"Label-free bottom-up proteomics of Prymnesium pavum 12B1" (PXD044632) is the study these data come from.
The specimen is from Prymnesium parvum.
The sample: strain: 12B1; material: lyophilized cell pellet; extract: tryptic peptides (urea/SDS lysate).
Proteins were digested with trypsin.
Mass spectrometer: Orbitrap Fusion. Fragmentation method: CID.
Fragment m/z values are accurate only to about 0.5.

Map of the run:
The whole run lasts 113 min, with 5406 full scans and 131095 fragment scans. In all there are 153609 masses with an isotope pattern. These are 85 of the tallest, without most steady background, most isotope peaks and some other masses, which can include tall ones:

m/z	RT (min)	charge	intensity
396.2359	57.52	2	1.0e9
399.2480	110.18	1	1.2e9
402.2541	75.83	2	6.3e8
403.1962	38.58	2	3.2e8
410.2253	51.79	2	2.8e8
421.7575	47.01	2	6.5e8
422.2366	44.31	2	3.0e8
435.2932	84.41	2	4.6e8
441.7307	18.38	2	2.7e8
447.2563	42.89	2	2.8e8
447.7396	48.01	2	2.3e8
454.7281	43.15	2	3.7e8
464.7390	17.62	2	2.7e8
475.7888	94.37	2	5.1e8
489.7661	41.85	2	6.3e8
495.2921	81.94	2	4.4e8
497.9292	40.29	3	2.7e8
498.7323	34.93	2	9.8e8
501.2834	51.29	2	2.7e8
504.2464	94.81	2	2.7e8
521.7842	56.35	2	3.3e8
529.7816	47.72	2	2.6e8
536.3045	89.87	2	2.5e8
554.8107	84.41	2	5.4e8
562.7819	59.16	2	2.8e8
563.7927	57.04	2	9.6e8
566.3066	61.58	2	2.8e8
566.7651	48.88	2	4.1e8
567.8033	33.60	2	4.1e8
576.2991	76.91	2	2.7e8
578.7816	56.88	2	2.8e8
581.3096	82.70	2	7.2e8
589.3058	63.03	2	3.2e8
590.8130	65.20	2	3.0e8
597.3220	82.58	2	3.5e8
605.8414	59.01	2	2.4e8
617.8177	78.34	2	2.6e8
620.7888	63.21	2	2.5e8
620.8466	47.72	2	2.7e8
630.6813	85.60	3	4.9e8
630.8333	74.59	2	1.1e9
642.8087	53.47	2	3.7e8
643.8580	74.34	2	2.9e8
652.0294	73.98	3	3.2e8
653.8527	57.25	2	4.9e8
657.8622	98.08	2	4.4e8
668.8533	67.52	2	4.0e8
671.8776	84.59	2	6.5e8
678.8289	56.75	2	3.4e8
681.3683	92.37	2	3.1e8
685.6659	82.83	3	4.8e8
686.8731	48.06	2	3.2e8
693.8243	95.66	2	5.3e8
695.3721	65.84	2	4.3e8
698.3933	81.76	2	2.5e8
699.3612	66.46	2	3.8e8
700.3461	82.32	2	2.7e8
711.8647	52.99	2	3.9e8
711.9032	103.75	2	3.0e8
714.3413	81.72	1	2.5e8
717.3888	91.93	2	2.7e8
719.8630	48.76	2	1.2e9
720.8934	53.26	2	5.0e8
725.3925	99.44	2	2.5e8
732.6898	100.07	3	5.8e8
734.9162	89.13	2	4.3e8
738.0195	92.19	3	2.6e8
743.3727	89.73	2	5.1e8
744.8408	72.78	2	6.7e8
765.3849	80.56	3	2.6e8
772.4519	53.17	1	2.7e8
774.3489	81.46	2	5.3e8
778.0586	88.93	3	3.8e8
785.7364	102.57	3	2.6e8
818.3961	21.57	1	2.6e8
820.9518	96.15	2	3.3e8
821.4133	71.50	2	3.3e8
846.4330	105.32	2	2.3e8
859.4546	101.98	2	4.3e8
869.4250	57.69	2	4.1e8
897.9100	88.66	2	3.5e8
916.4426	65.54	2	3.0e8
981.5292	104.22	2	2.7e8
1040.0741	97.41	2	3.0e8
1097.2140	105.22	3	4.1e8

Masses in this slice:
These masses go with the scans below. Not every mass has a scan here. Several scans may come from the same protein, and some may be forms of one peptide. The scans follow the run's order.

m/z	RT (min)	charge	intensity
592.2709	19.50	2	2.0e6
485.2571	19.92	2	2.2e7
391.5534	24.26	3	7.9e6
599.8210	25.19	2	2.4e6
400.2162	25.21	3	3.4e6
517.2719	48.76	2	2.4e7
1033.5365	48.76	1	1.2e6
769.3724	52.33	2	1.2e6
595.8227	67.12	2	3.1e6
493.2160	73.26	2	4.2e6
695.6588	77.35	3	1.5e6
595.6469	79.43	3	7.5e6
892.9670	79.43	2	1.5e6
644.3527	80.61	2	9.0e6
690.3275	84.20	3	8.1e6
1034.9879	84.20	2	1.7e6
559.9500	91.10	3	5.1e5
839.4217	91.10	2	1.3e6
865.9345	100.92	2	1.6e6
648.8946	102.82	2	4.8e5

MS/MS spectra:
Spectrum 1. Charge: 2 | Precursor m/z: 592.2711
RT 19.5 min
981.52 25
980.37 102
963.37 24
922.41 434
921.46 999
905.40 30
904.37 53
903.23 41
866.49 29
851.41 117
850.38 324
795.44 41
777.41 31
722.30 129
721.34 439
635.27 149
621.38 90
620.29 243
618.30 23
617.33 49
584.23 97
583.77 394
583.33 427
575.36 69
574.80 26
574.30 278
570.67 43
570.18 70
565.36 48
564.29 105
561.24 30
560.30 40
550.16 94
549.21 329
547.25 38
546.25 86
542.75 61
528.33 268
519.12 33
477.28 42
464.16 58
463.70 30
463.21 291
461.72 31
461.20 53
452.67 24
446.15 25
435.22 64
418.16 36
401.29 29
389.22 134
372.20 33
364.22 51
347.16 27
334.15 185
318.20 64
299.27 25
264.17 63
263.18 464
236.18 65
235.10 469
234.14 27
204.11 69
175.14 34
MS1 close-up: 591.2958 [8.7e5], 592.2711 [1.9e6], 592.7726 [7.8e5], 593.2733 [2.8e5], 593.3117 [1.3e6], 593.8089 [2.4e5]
What it could be: unidentified

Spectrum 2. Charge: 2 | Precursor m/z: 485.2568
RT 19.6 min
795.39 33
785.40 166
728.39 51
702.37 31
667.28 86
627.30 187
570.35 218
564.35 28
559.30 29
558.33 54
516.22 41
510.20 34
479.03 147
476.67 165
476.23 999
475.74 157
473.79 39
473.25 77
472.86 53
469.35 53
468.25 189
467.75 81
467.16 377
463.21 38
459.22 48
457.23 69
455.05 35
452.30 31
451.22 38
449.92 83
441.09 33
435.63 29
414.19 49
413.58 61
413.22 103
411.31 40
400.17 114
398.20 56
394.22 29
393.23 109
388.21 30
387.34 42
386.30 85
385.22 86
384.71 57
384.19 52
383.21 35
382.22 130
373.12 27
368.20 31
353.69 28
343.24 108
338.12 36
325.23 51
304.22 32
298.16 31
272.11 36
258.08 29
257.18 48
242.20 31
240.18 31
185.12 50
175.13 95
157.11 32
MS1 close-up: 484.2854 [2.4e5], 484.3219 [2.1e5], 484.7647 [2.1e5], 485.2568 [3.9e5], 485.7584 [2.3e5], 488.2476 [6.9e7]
What it could be:
- ALGTGPSPNR [very strong]
Source protein: Uncharacterized protein (AB1Y20_008371, A0AB34IQ26)
Peaks accounted for:
y1 175.13
b2 185.12
b3 242.20
y2-NH3 272.11
b4-H2O 325.23
b4 343.24
y3-H2O 368.20
b5-H2O 382.22
b5-H2O isotope 383.21
y8++ 393.23
b5 400.17
y9++ 449.92
y4 473.25
p-H2O++ 476.23
y5 570.35
y6 627.30
y7 728.39
y8 785.40
b9 795.39

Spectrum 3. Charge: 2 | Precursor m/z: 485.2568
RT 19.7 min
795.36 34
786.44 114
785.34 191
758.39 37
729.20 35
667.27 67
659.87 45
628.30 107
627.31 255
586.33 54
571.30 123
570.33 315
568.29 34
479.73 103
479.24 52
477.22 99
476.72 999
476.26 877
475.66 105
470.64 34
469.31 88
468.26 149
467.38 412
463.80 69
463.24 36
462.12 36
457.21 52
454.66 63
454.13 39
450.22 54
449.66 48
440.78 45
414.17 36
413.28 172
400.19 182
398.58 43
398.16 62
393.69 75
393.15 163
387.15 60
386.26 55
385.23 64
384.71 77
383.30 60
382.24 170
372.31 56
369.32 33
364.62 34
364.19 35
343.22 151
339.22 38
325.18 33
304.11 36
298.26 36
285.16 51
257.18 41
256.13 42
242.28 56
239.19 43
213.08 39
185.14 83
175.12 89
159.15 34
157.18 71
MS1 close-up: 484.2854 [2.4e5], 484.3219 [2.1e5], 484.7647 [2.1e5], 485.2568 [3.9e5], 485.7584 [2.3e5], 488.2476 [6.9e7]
Same precursor as scan 2 and at about the same time. Shared peaks include that scan's b4, b5, b9, y1, y5, y6, y8 and y8++.
What it could be:
- ALGTGPSPNR [very strong]
Source protein: Uncharacterized protein (AB1Y20_008371, A0AB34IQ26)
Peaks accounted for:
y1 175.12
b2 185.14
b3 242.28
b4-H2O 325.18
b4 343.22
b5-H2O 382.24
b5-H2O isotope 383.30
y3 386.26
y8++ 393.15
b5 400.19
p-H2O++ 476.72
b6-H2O 479.24
y5 570.33
y5 isotope 571.30
y6 627.31
y6 isotope 628.30
y8 785.34
y8 isotope 786.44
b9 795.36

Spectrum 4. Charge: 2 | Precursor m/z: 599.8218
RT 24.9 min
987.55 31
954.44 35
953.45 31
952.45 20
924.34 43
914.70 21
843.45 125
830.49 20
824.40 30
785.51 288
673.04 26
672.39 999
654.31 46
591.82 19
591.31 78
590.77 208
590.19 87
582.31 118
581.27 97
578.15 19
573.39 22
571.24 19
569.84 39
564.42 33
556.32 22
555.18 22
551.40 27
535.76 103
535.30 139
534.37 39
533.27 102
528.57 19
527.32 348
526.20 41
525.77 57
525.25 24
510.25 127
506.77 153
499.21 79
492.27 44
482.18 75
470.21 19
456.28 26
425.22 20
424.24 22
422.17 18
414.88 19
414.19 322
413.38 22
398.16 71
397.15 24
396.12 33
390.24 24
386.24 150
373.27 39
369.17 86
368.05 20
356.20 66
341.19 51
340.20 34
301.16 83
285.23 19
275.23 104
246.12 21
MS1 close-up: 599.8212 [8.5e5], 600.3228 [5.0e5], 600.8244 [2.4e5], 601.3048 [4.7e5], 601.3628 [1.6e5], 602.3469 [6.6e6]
What it could be:
- ADNIIPGQDKK [very strong]
Source protein: inositol-3-phosphate synthase (AB1Y20_023734, A0AB34JEP3)
Peaks accounted for:
y2 275.23
b3 301.16
y3-NH3 373.27
a4 386.24
y3 390.24
b4-H2O 396.12
b4 414.19
y9++ 506.77
b5-NH3 510.25
b5 527.32
y10++ 564.42
p-H2O++ 590.77
y6-H2O 654.31
y6 672.39
y7 785.51
b9 924.34

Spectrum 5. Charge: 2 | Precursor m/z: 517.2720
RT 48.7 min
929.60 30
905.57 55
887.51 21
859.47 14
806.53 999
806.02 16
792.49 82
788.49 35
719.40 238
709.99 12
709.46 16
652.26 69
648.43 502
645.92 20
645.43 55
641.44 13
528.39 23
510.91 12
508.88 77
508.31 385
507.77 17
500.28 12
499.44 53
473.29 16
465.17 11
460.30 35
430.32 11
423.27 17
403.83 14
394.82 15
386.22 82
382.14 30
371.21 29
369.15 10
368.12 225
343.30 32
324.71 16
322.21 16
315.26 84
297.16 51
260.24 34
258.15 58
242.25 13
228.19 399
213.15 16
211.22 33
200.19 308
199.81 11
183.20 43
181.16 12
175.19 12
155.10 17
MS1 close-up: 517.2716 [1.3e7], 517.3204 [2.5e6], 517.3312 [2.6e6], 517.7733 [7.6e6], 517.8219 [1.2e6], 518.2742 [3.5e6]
What it could be:
- NLSAPQTFR [very strong]
Source protein: inositol-3-phosphate synthase (AB1Y20_023734, A0AB34JEP3)
Peaks accounted for:
y1 175.19
a2 200.19
b2-NH3 211.22
b2 228.19
b3-H2O 297.16
b3 315.26
b4-H2O 368.12
b4 386.22
y8++ 460.30
p-H2O++ 508.31
y5 648.43
y6 719.40
y7-H2O 788.49
y7 806.53

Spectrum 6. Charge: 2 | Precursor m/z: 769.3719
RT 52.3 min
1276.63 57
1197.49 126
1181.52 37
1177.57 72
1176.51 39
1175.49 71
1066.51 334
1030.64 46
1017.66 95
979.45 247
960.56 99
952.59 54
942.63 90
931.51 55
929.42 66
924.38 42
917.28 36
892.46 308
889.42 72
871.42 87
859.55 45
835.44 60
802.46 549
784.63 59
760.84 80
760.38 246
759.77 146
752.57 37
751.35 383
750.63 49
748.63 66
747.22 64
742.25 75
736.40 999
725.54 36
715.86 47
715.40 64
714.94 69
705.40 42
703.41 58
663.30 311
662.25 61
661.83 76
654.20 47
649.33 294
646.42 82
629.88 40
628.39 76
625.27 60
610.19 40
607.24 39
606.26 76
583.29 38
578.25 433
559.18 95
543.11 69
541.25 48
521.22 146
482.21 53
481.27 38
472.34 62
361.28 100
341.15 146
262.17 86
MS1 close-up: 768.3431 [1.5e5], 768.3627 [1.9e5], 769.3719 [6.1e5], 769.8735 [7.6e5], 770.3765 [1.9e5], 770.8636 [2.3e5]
What it could be:
- IVQMSSGVSAGC[Carbamidomethyl]VSR [very strong]
Source protein: Uncharacterized protein (AB1Y20_005519, A0AB34J7G5)
Peaks accounted for:
y2 262.17
b3 341.15
y3 361.28
b4 472.34
y4 521.22
b5-H2O 541.25
b5 559.18
y5 578.25
b6-H2O 628.39
b6 646.42
y6 649.33
y13++ 663.30
b7 703.41
y7 736.40
p-H2O++ 760.38
b8 802.46
y8 835.44
b9-H2O 871.42
b9 889.42
y9 892.46
b10-H2O 942.63
b10 960.56
y10 979.45
b11 1017.66
y11 1066.51
b12 1177.57
y12 1197.49
b13 1276.63

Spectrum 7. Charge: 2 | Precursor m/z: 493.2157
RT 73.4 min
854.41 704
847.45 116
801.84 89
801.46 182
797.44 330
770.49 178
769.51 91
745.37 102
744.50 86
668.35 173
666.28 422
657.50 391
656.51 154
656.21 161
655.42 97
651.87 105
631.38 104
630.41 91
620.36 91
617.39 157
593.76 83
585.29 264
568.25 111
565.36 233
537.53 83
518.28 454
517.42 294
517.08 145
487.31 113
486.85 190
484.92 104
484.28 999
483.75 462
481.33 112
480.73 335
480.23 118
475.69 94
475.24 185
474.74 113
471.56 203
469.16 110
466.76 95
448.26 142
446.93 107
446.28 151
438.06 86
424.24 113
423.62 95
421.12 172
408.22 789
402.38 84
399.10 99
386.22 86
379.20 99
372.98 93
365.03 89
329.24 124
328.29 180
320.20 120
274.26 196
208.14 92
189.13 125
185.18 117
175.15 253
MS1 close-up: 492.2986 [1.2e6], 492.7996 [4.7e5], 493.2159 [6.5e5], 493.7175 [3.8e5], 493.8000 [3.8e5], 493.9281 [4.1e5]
What it could be:
- MGMTWMTK [very strong]
Source protein: inositol-3-phosphate synthase (AB1Y20_023734, A0AB34JEP3)
Peaks accounted for:
b2 189.13
b3 320.20
y3 379.20
b4 421.12
p-H2O++ 484.28
y4 565.36
y5 666.28
y6 797.44
y7 854.41

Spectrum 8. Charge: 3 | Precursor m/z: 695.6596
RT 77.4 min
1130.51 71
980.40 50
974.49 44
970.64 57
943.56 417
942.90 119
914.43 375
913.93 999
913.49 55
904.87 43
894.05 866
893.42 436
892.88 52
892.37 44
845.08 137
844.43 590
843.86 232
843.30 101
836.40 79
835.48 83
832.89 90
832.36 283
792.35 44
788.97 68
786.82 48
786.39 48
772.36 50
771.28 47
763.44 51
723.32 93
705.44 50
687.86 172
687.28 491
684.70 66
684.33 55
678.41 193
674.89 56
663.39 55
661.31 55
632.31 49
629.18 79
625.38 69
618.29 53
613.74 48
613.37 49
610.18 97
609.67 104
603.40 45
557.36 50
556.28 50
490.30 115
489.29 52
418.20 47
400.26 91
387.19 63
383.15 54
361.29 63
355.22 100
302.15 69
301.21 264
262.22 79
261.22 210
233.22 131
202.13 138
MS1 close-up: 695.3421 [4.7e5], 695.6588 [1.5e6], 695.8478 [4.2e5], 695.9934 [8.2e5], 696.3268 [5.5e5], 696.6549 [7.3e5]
What it could be:
- SNVVDDMVNSNSIM[Oxidation]YKPR [strong]
Source protein: inositol-3-phosphate synthase (AB1Y20_023734, A0AB34JEP3)
Peaks accounted for:
b2 202.13
b3 301.21
y3 or b4 400.26
y9++ 556.28
a8 832.36
y15++ 893.42
y16++ 942.90
b9 974.49

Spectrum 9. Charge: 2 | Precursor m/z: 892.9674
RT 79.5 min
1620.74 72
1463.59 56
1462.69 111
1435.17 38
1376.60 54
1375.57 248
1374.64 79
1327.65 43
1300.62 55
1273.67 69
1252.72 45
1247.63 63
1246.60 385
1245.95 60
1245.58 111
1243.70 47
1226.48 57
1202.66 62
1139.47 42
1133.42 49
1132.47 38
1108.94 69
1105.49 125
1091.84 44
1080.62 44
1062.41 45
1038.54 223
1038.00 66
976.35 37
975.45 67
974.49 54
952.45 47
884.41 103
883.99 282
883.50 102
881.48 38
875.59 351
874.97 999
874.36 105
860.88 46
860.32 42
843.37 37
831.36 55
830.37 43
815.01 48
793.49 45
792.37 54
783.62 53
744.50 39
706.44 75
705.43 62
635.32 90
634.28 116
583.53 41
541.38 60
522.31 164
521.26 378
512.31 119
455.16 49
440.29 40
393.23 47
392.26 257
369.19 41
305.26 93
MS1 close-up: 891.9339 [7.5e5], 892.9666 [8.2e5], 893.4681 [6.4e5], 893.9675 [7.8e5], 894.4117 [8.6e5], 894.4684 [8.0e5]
What it could be:
- VLDYTLQQQLAPHMK [strong]
Source protein: inositol-3-phosphate synthase (AB1Y20_023734, A0AB34JEP3)
Peaks accounted for:
y4 512.31
b6 705.43
p-H2O++ 883.99
y8 952.45
y9 1080.62
b10 1202.66
a11 1245.58
b11 1273.67
b14-H2O 1620.74

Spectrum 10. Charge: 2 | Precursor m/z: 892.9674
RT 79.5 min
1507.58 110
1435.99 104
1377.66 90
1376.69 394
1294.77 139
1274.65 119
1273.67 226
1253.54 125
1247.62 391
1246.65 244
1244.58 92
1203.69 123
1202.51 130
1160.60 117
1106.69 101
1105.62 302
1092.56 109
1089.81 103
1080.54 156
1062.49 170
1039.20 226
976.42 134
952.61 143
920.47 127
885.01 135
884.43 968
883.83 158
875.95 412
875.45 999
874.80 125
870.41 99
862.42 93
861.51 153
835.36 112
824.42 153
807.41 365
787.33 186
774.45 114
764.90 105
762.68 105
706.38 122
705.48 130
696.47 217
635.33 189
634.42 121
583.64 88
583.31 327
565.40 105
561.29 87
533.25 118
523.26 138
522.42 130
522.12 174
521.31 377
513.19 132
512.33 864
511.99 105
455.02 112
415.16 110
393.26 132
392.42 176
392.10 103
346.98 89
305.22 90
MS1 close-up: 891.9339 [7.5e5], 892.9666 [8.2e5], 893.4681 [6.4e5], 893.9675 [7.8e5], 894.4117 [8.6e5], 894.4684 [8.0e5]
Same precursor as scan 9 and at about the same time. The peaks in common include that scan's b6, b11, y4, y8 and y9.
What it could be:
- VLDYTLQQQLAPHMK [very strong]
Source protein: inositol-3-phosphate synthase (AB1Y20_023734, A0AB34JEP3)
Peaks accounted for:
y3 415.16
y4 512.33
y4 isotope 513.19
y5-H2O 565.40
y5 583.31
y6 696.47
b6 705.48
y7-NH3 807.41
y7 824.42
p-H2O++ 884.43
y8 952.61
y9 1080.54
b11 1273.67
b11 isotope 1274.65
y11 1294.77

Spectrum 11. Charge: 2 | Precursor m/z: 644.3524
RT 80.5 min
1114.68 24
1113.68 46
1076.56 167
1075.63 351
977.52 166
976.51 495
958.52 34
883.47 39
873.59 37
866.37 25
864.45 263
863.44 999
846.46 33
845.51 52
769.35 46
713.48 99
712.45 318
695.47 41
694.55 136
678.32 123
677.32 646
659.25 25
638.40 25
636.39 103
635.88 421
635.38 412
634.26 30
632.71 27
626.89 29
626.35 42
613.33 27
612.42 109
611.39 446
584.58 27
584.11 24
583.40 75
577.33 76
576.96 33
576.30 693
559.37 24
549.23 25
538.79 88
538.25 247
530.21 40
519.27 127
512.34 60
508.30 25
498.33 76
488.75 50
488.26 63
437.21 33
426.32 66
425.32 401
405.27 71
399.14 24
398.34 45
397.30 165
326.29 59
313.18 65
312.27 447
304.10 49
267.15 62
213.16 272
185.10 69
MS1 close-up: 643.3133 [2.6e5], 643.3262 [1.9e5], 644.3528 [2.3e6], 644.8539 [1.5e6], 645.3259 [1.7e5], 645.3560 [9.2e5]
What it could be:
- VIVLWTGNTER [very strong]
Source protein: inositol-3-phosphate synthase (AB1Y20_023734, A0AB34JEP3)
Peaks accounted for:
a2 185.10
b2 213.16
y2 304.10
b3 312.27
a4 397.30
y3 405.27
b4 425.32
b4 isotope 426.32
y8++ 488.75
y4 519.27
y9++ 538.25
y5 576.30
a5 583.40
b5 611.39
b5 isotope 612.42
p-H2O++ 635.38
y6-H2O 659.25
y6 677.32
y6 isotope 678.32
b6-H2O 694.55
b6-H2O isotope 695.47
b6 712.45
b6 isotope 713.48
b7 769.35
y7 863.44
y7 isotope 864.45
b8 883.47
y8-H2O 958.52
y8 976.51
y8 isotope 977.52
y9 1075.63
y9 isotope 1076.56
b10 1113.68
b10 isotope 1114.68

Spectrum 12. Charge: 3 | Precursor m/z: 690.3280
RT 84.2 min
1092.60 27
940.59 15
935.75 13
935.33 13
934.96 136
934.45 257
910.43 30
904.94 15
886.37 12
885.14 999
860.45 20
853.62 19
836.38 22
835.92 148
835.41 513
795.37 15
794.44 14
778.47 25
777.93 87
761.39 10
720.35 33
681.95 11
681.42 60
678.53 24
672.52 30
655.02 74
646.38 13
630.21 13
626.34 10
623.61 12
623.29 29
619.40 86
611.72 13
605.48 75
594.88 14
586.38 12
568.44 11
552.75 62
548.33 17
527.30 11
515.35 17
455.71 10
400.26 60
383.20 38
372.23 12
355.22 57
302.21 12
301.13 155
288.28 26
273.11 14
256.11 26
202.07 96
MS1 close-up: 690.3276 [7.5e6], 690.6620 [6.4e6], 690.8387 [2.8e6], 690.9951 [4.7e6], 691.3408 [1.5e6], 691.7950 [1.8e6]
Against scan 8, the neutral mass is about 15.99 Da lighter. Recurring here: that scan's b2 and b3. Moved by the same mass, divided by the ion's charge: scan 8's y15++ to 885.14, y16++ to 934.45.
What it could be:
- SNVVDDMVNSNSIMYKPR [strong]
Source protein: inositol-3-phosphate synthase (AB1Y20_023734, A0AB34JEP3)
Peaks accounted for:
b2 202.07
b3 301.13
y10++ 605.48
y11++ 655.02
y12++ 720.35
y13++ 777.93
y14++ or b15++ 835.41
y15++ 885.14
y16++ 934.45

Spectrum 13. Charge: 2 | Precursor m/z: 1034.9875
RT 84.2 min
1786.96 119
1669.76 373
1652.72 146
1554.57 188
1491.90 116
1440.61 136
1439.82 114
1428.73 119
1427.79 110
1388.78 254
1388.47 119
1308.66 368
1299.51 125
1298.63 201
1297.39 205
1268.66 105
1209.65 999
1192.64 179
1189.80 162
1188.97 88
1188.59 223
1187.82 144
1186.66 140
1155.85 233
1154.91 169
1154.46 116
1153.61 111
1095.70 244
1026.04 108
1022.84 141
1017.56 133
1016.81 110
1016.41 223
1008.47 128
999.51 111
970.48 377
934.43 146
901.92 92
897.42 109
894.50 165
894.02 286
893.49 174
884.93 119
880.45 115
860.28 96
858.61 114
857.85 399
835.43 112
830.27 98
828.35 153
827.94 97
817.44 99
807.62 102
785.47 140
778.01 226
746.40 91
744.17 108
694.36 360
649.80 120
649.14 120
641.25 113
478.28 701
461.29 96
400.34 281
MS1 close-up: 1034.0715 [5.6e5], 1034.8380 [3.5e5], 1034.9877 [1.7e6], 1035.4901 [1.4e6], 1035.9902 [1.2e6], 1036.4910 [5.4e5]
Same neutral mass as scan 12, at another charge and at about the same time. The peaks in common include that scan's y13++, y15++ and y16++.
What it could be:
- SNVVDDMVNSNSIMYKPR [very strong]
Source protein: inositol-3-phosphate synthase (AB1Y20_023734, A0AB34JEP3)
Peaks accounted for:
y3 or b4 400.34
y5 694.36
y13++ 778.01
y6 807.62
y14++ 835.43
b8 860.28
y15++ 884.93
y7 894.50
y16++ 934.43
y8 1008.47
p-H2O++ 1026.04
y9 1095.70
y10-NH3 1192.64
y10 1209.65
y11 1308.66
y12 1439.82
b15-NH3 or y14-NH3 1652.72
y14 1669.76

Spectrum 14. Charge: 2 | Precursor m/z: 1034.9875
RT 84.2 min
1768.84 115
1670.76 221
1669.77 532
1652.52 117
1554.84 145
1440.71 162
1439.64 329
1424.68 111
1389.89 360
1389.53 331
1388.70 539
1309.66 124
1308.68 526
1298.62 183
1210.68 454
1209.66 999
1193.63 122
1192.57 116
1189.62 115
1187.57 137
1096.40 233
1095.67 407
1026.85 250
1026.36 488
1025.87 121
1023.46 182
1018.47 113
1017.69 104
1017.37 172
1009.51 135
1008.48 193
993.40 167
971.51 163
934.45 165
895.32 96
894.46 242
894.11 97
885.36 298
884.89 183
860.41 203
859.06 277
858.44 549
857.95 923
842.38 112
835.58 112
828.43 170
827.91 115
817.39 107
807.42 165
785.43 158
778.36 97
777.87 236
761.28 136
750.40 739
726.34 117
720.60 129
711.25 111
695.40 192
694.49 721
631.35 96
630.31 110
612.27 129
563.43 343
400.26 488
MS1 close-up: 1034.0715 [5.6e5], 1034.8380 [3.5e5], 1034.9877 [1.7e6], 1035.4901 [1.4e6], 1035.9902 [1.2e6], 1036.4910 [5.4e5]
Same precursor as scan 13 and at about the same time. Recurring here: scan 13's y10, y11, y12, y13++, y14, y14++, y15++ and y16++.
What it could be:
- SNVVDDMVNSNSIMYKPR [very strong]
Source protein: inositol-3-phosphate synthase (AB1Y20_023734, A0AB34JEP3)
Peaks accounted for:
y3 or b4 400.26
y4 563.43
b6-H2O 612.27
b6 630.31
y5 694.49
y5 isotope 695.40
y12++ 720.60
b7 761.28
y13++ 777.87
y6 807.42
y14++ 835.58
b8-H2O 842.38
b8 860.41
y15++ 884.89
y7 894.46
y7 isotope 895.32
y16++ 934.45
y8 1008.48
y8 isotope 1009.51
p-H2O++ 1026.36
y9 1095.67
y10-NH3 1192.57
y10 1209.66
y10 isotope 1210.68
y11 1308.68
y11 isotope 1309.66
y12 1439.64
y12 isotope 1440.71
y13 1554.84
y14 1669.77
y14 isotope 1670.76
y15 1768.84

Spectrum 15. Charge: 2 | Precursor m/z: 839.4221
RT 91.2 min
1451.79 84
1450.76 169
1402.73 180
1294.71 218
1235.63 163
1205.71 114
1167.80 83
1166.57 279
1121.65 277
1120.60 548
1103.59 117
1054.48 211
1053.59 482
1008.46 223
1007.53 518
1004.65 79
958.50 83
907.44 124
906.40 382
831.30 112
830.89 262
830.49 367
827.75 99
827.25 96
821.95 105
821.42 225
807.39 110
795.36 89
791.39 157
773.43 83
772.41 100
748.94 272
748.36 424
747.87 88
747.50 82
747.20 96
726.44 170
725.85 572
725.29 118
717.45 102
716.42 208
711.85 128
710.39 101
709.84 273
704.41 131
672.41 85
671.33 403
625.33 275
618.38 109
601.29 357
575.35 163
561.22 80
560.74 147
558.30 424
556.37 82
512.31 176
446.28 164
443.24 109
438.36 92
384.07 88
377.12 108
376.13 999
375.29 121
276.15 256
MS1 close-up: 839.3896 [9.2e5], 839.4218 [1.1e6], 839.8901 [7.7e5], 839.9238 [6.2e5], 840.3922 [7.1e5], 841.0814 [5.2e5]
What it could be:
- ALAQQLFDSEEAVTR [very strong]
Source protein: Clp R domain-containing protein (AB1Y20_018115, A0AB34JNW9)
Peaks accounted for:
y2 276.15
y3 375.29
y4 446.28
b5 512.31
y5-NH3 558.30
y5 575.35
b6 625.33
y6 704.41
y12++ 711.85
y13++ 747.50
b7 772.41
y7 791.39
p-H2O++ 830.49
y8 906.40
y8 isotope 907.44
y9 1053.59
y9 isotope 1054.48
b10 1103.59
y10 1166.57
y11 1294.71
b13 1402.73

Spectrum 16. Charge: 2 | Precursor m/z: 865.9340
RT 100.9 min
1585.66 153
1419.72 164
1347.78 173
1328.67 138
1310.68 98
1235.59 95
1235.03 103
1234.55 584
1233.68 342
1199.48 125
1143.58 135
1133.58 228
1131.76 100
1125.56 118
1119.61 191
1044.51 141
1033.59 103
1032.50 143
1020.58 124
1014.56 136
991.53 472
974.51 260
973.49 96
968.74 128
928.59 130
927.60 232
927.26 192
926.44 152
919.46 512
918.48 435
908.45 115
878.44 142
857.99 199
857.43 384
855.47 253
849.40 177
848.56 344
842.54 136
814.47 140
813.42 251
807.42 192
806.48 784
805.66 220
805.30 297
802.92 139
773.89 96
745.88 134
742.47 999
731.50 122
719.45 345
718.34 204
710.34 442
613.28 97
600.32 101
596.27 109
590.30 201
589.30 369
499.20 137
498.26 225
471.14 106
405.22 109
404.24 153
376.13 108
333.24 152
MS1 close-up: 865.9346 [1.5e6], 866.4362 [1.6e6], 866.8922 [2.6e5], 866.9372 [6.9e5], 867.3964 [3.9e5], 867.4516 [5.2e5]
What it could be:
- GQQAIDSLLSEGGAAWK [very strong]
Source protein: Uncharacterized protein (AB1Y20_005519, A0AB34J7G5)
Peaks accounted for:
y2 333.24
y3 404.24
b5 498.26
y6 589.30
b6-NH3 596.27
b6 613.28
y7 718.34
y8 805.30
b8 813.42
b8 isotope 814.47
b9-H2O 908.45
y9 918.48
b9 926.44
y10-NH3 1014.56
b11-NH3 1125.56
b12 1199.48
y12 1233.68
b14-NH3 1310.68
y13-H2O 1328.67

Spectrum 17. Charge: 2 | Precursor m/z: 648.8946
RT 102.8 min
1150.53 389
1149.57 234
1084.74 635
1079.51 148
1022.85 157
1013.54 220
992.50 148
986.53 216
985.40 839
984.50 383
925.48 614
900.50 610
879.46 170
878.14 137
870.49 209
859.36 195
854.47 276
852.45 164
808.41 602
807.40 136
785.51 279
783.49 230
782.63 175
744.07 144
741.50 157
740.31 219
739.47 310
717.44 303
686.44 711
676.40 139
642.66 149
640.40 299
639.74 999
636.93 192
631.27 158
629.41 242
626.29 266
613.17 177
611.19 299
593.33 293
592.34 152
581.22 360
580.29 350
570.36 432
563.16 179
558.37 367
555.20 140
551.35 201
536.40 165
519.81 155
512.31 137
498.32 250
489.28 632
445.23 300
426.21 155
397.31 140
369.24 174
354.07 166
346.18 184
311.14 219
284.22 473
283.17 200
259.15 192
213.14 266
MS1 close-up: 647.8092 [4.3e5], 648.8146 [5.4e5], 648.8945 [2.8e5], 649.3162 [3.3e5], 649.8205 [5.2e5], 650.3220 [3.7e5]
What it could be:
- VIALDVGALVAGAK [very strong]
Source protein: Clp R domain-containing protein (AB1Y20_018115, A0AB34JNW9)
Peaks accounted for:
b2 213.14
b3 284.22
y4 346.18
a4 369.24
b4 397.31
y5 445.23
b5 512.31
y6 558.37
b6-H2O 593.33
y7 629.41
p-H2O++ 639.74
y8 686.44
b8 739.47
y9 785.51
b9 852.45
y10 900.50
y11 1013.54
b12 1079.51
y12 1084.74

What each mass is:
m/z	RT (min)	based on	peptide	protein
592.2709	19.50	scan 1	no label	-
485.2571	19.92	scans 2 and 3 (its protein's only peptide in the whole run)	ALGTGPSPNR	Uncharacterized protein (A0AB34IQ26) (rests on one peptide)
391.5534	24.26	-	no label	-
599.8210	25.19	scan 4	ADNIIPGQDKK	inositol-3-phosphate synthase (A0AB34JEP3)
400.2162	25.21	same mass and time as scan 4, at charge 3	ADNIIPGQDKK	inositol-3-phosphate synthase (A0AB34JEP3)
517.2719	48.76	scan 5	NLSAPQTFR	inositol-3-phosphate synthase (A0AB34JEP3)
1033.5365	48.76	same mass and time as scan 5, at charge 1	NLSAPQTFR	inositol-3-phosphate synthase (A0AB34JEP3)
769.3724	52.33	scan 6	IVQMSSGVSAGC[Carbamidomethyl]VSR	Uncharacterized protein (A0AB34J7G5)
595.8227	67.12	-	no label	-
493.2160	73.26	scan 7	MGMTWMTK	inositol-3-phosphate synthase (A0AB34JEP3)
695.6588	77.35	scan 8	SNVVDDMVNSNSIM[Oxidation]YKPR	inositol-3-phosphate synthase (A0AB34JEP3)
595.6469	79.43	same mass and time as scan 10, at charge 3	VLDYTLQQQLAPHMK	inositol-3-phosphate synthase (A0AB34JEP3)
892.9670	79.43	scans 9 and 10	VLDYTLQQQLAPHMK	inositol-3-phosphate synthase (A0AB34JEP3)
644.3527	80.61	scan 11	VIVLWTGNTER	inositol-3-phosphate synthase (A0AB34JEP3)
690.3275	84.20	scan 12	SNVVDDMVNSNSIMYKPR	inositol-3-phosphate synthase (A0AB34JEP3)
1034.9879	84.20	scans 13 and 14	SNVVDDMVNSNSIMYKPR	inositol-3-phosphate synthase (A0AB34JEP3)
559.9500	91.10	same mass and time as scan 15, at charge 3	ALAQQLFDSEEAVTR	Clp R domain-containing protein (A0AB34JNW9)
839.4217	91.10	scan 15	ALAQQLFDSEEAVTR	Clp R domain-containing protein (A0AB34JNW9)
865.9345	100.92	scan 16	GQQAIDSLLSEGGAAWK	Uncharacterized protein (A0AB34J7G5)
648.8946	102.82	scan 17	VIALDVGALVAGAK	Clp R domain-containing protein (A0AB34JNW9)

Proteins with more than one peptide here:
- Scans 4, 5, 7, 8, 9, 10, 11, 12, 13 and 14: 6 peptides of inositol-3-phosphate synthase (AB1Y20_023734, A0AB34JEP3). These scans cover residues 315-322, 389-403, 425-435, 457-467, 577-585 and 592-609 of its 763 residues.
- Scans 6 and 16: 2 peptides of Uncharacterized protein (AB1Y20_005519, A0AB34J7G5). These scans cover residues 41-57 and 134-148 of its 305 residues.
- Scans 15 and 17: 2 peptides of Clp R domain-containing protein (AB1Y20_018115, A0AB34JNW9). These scans cover residues 189-202 and 593-607 of its 881 residues.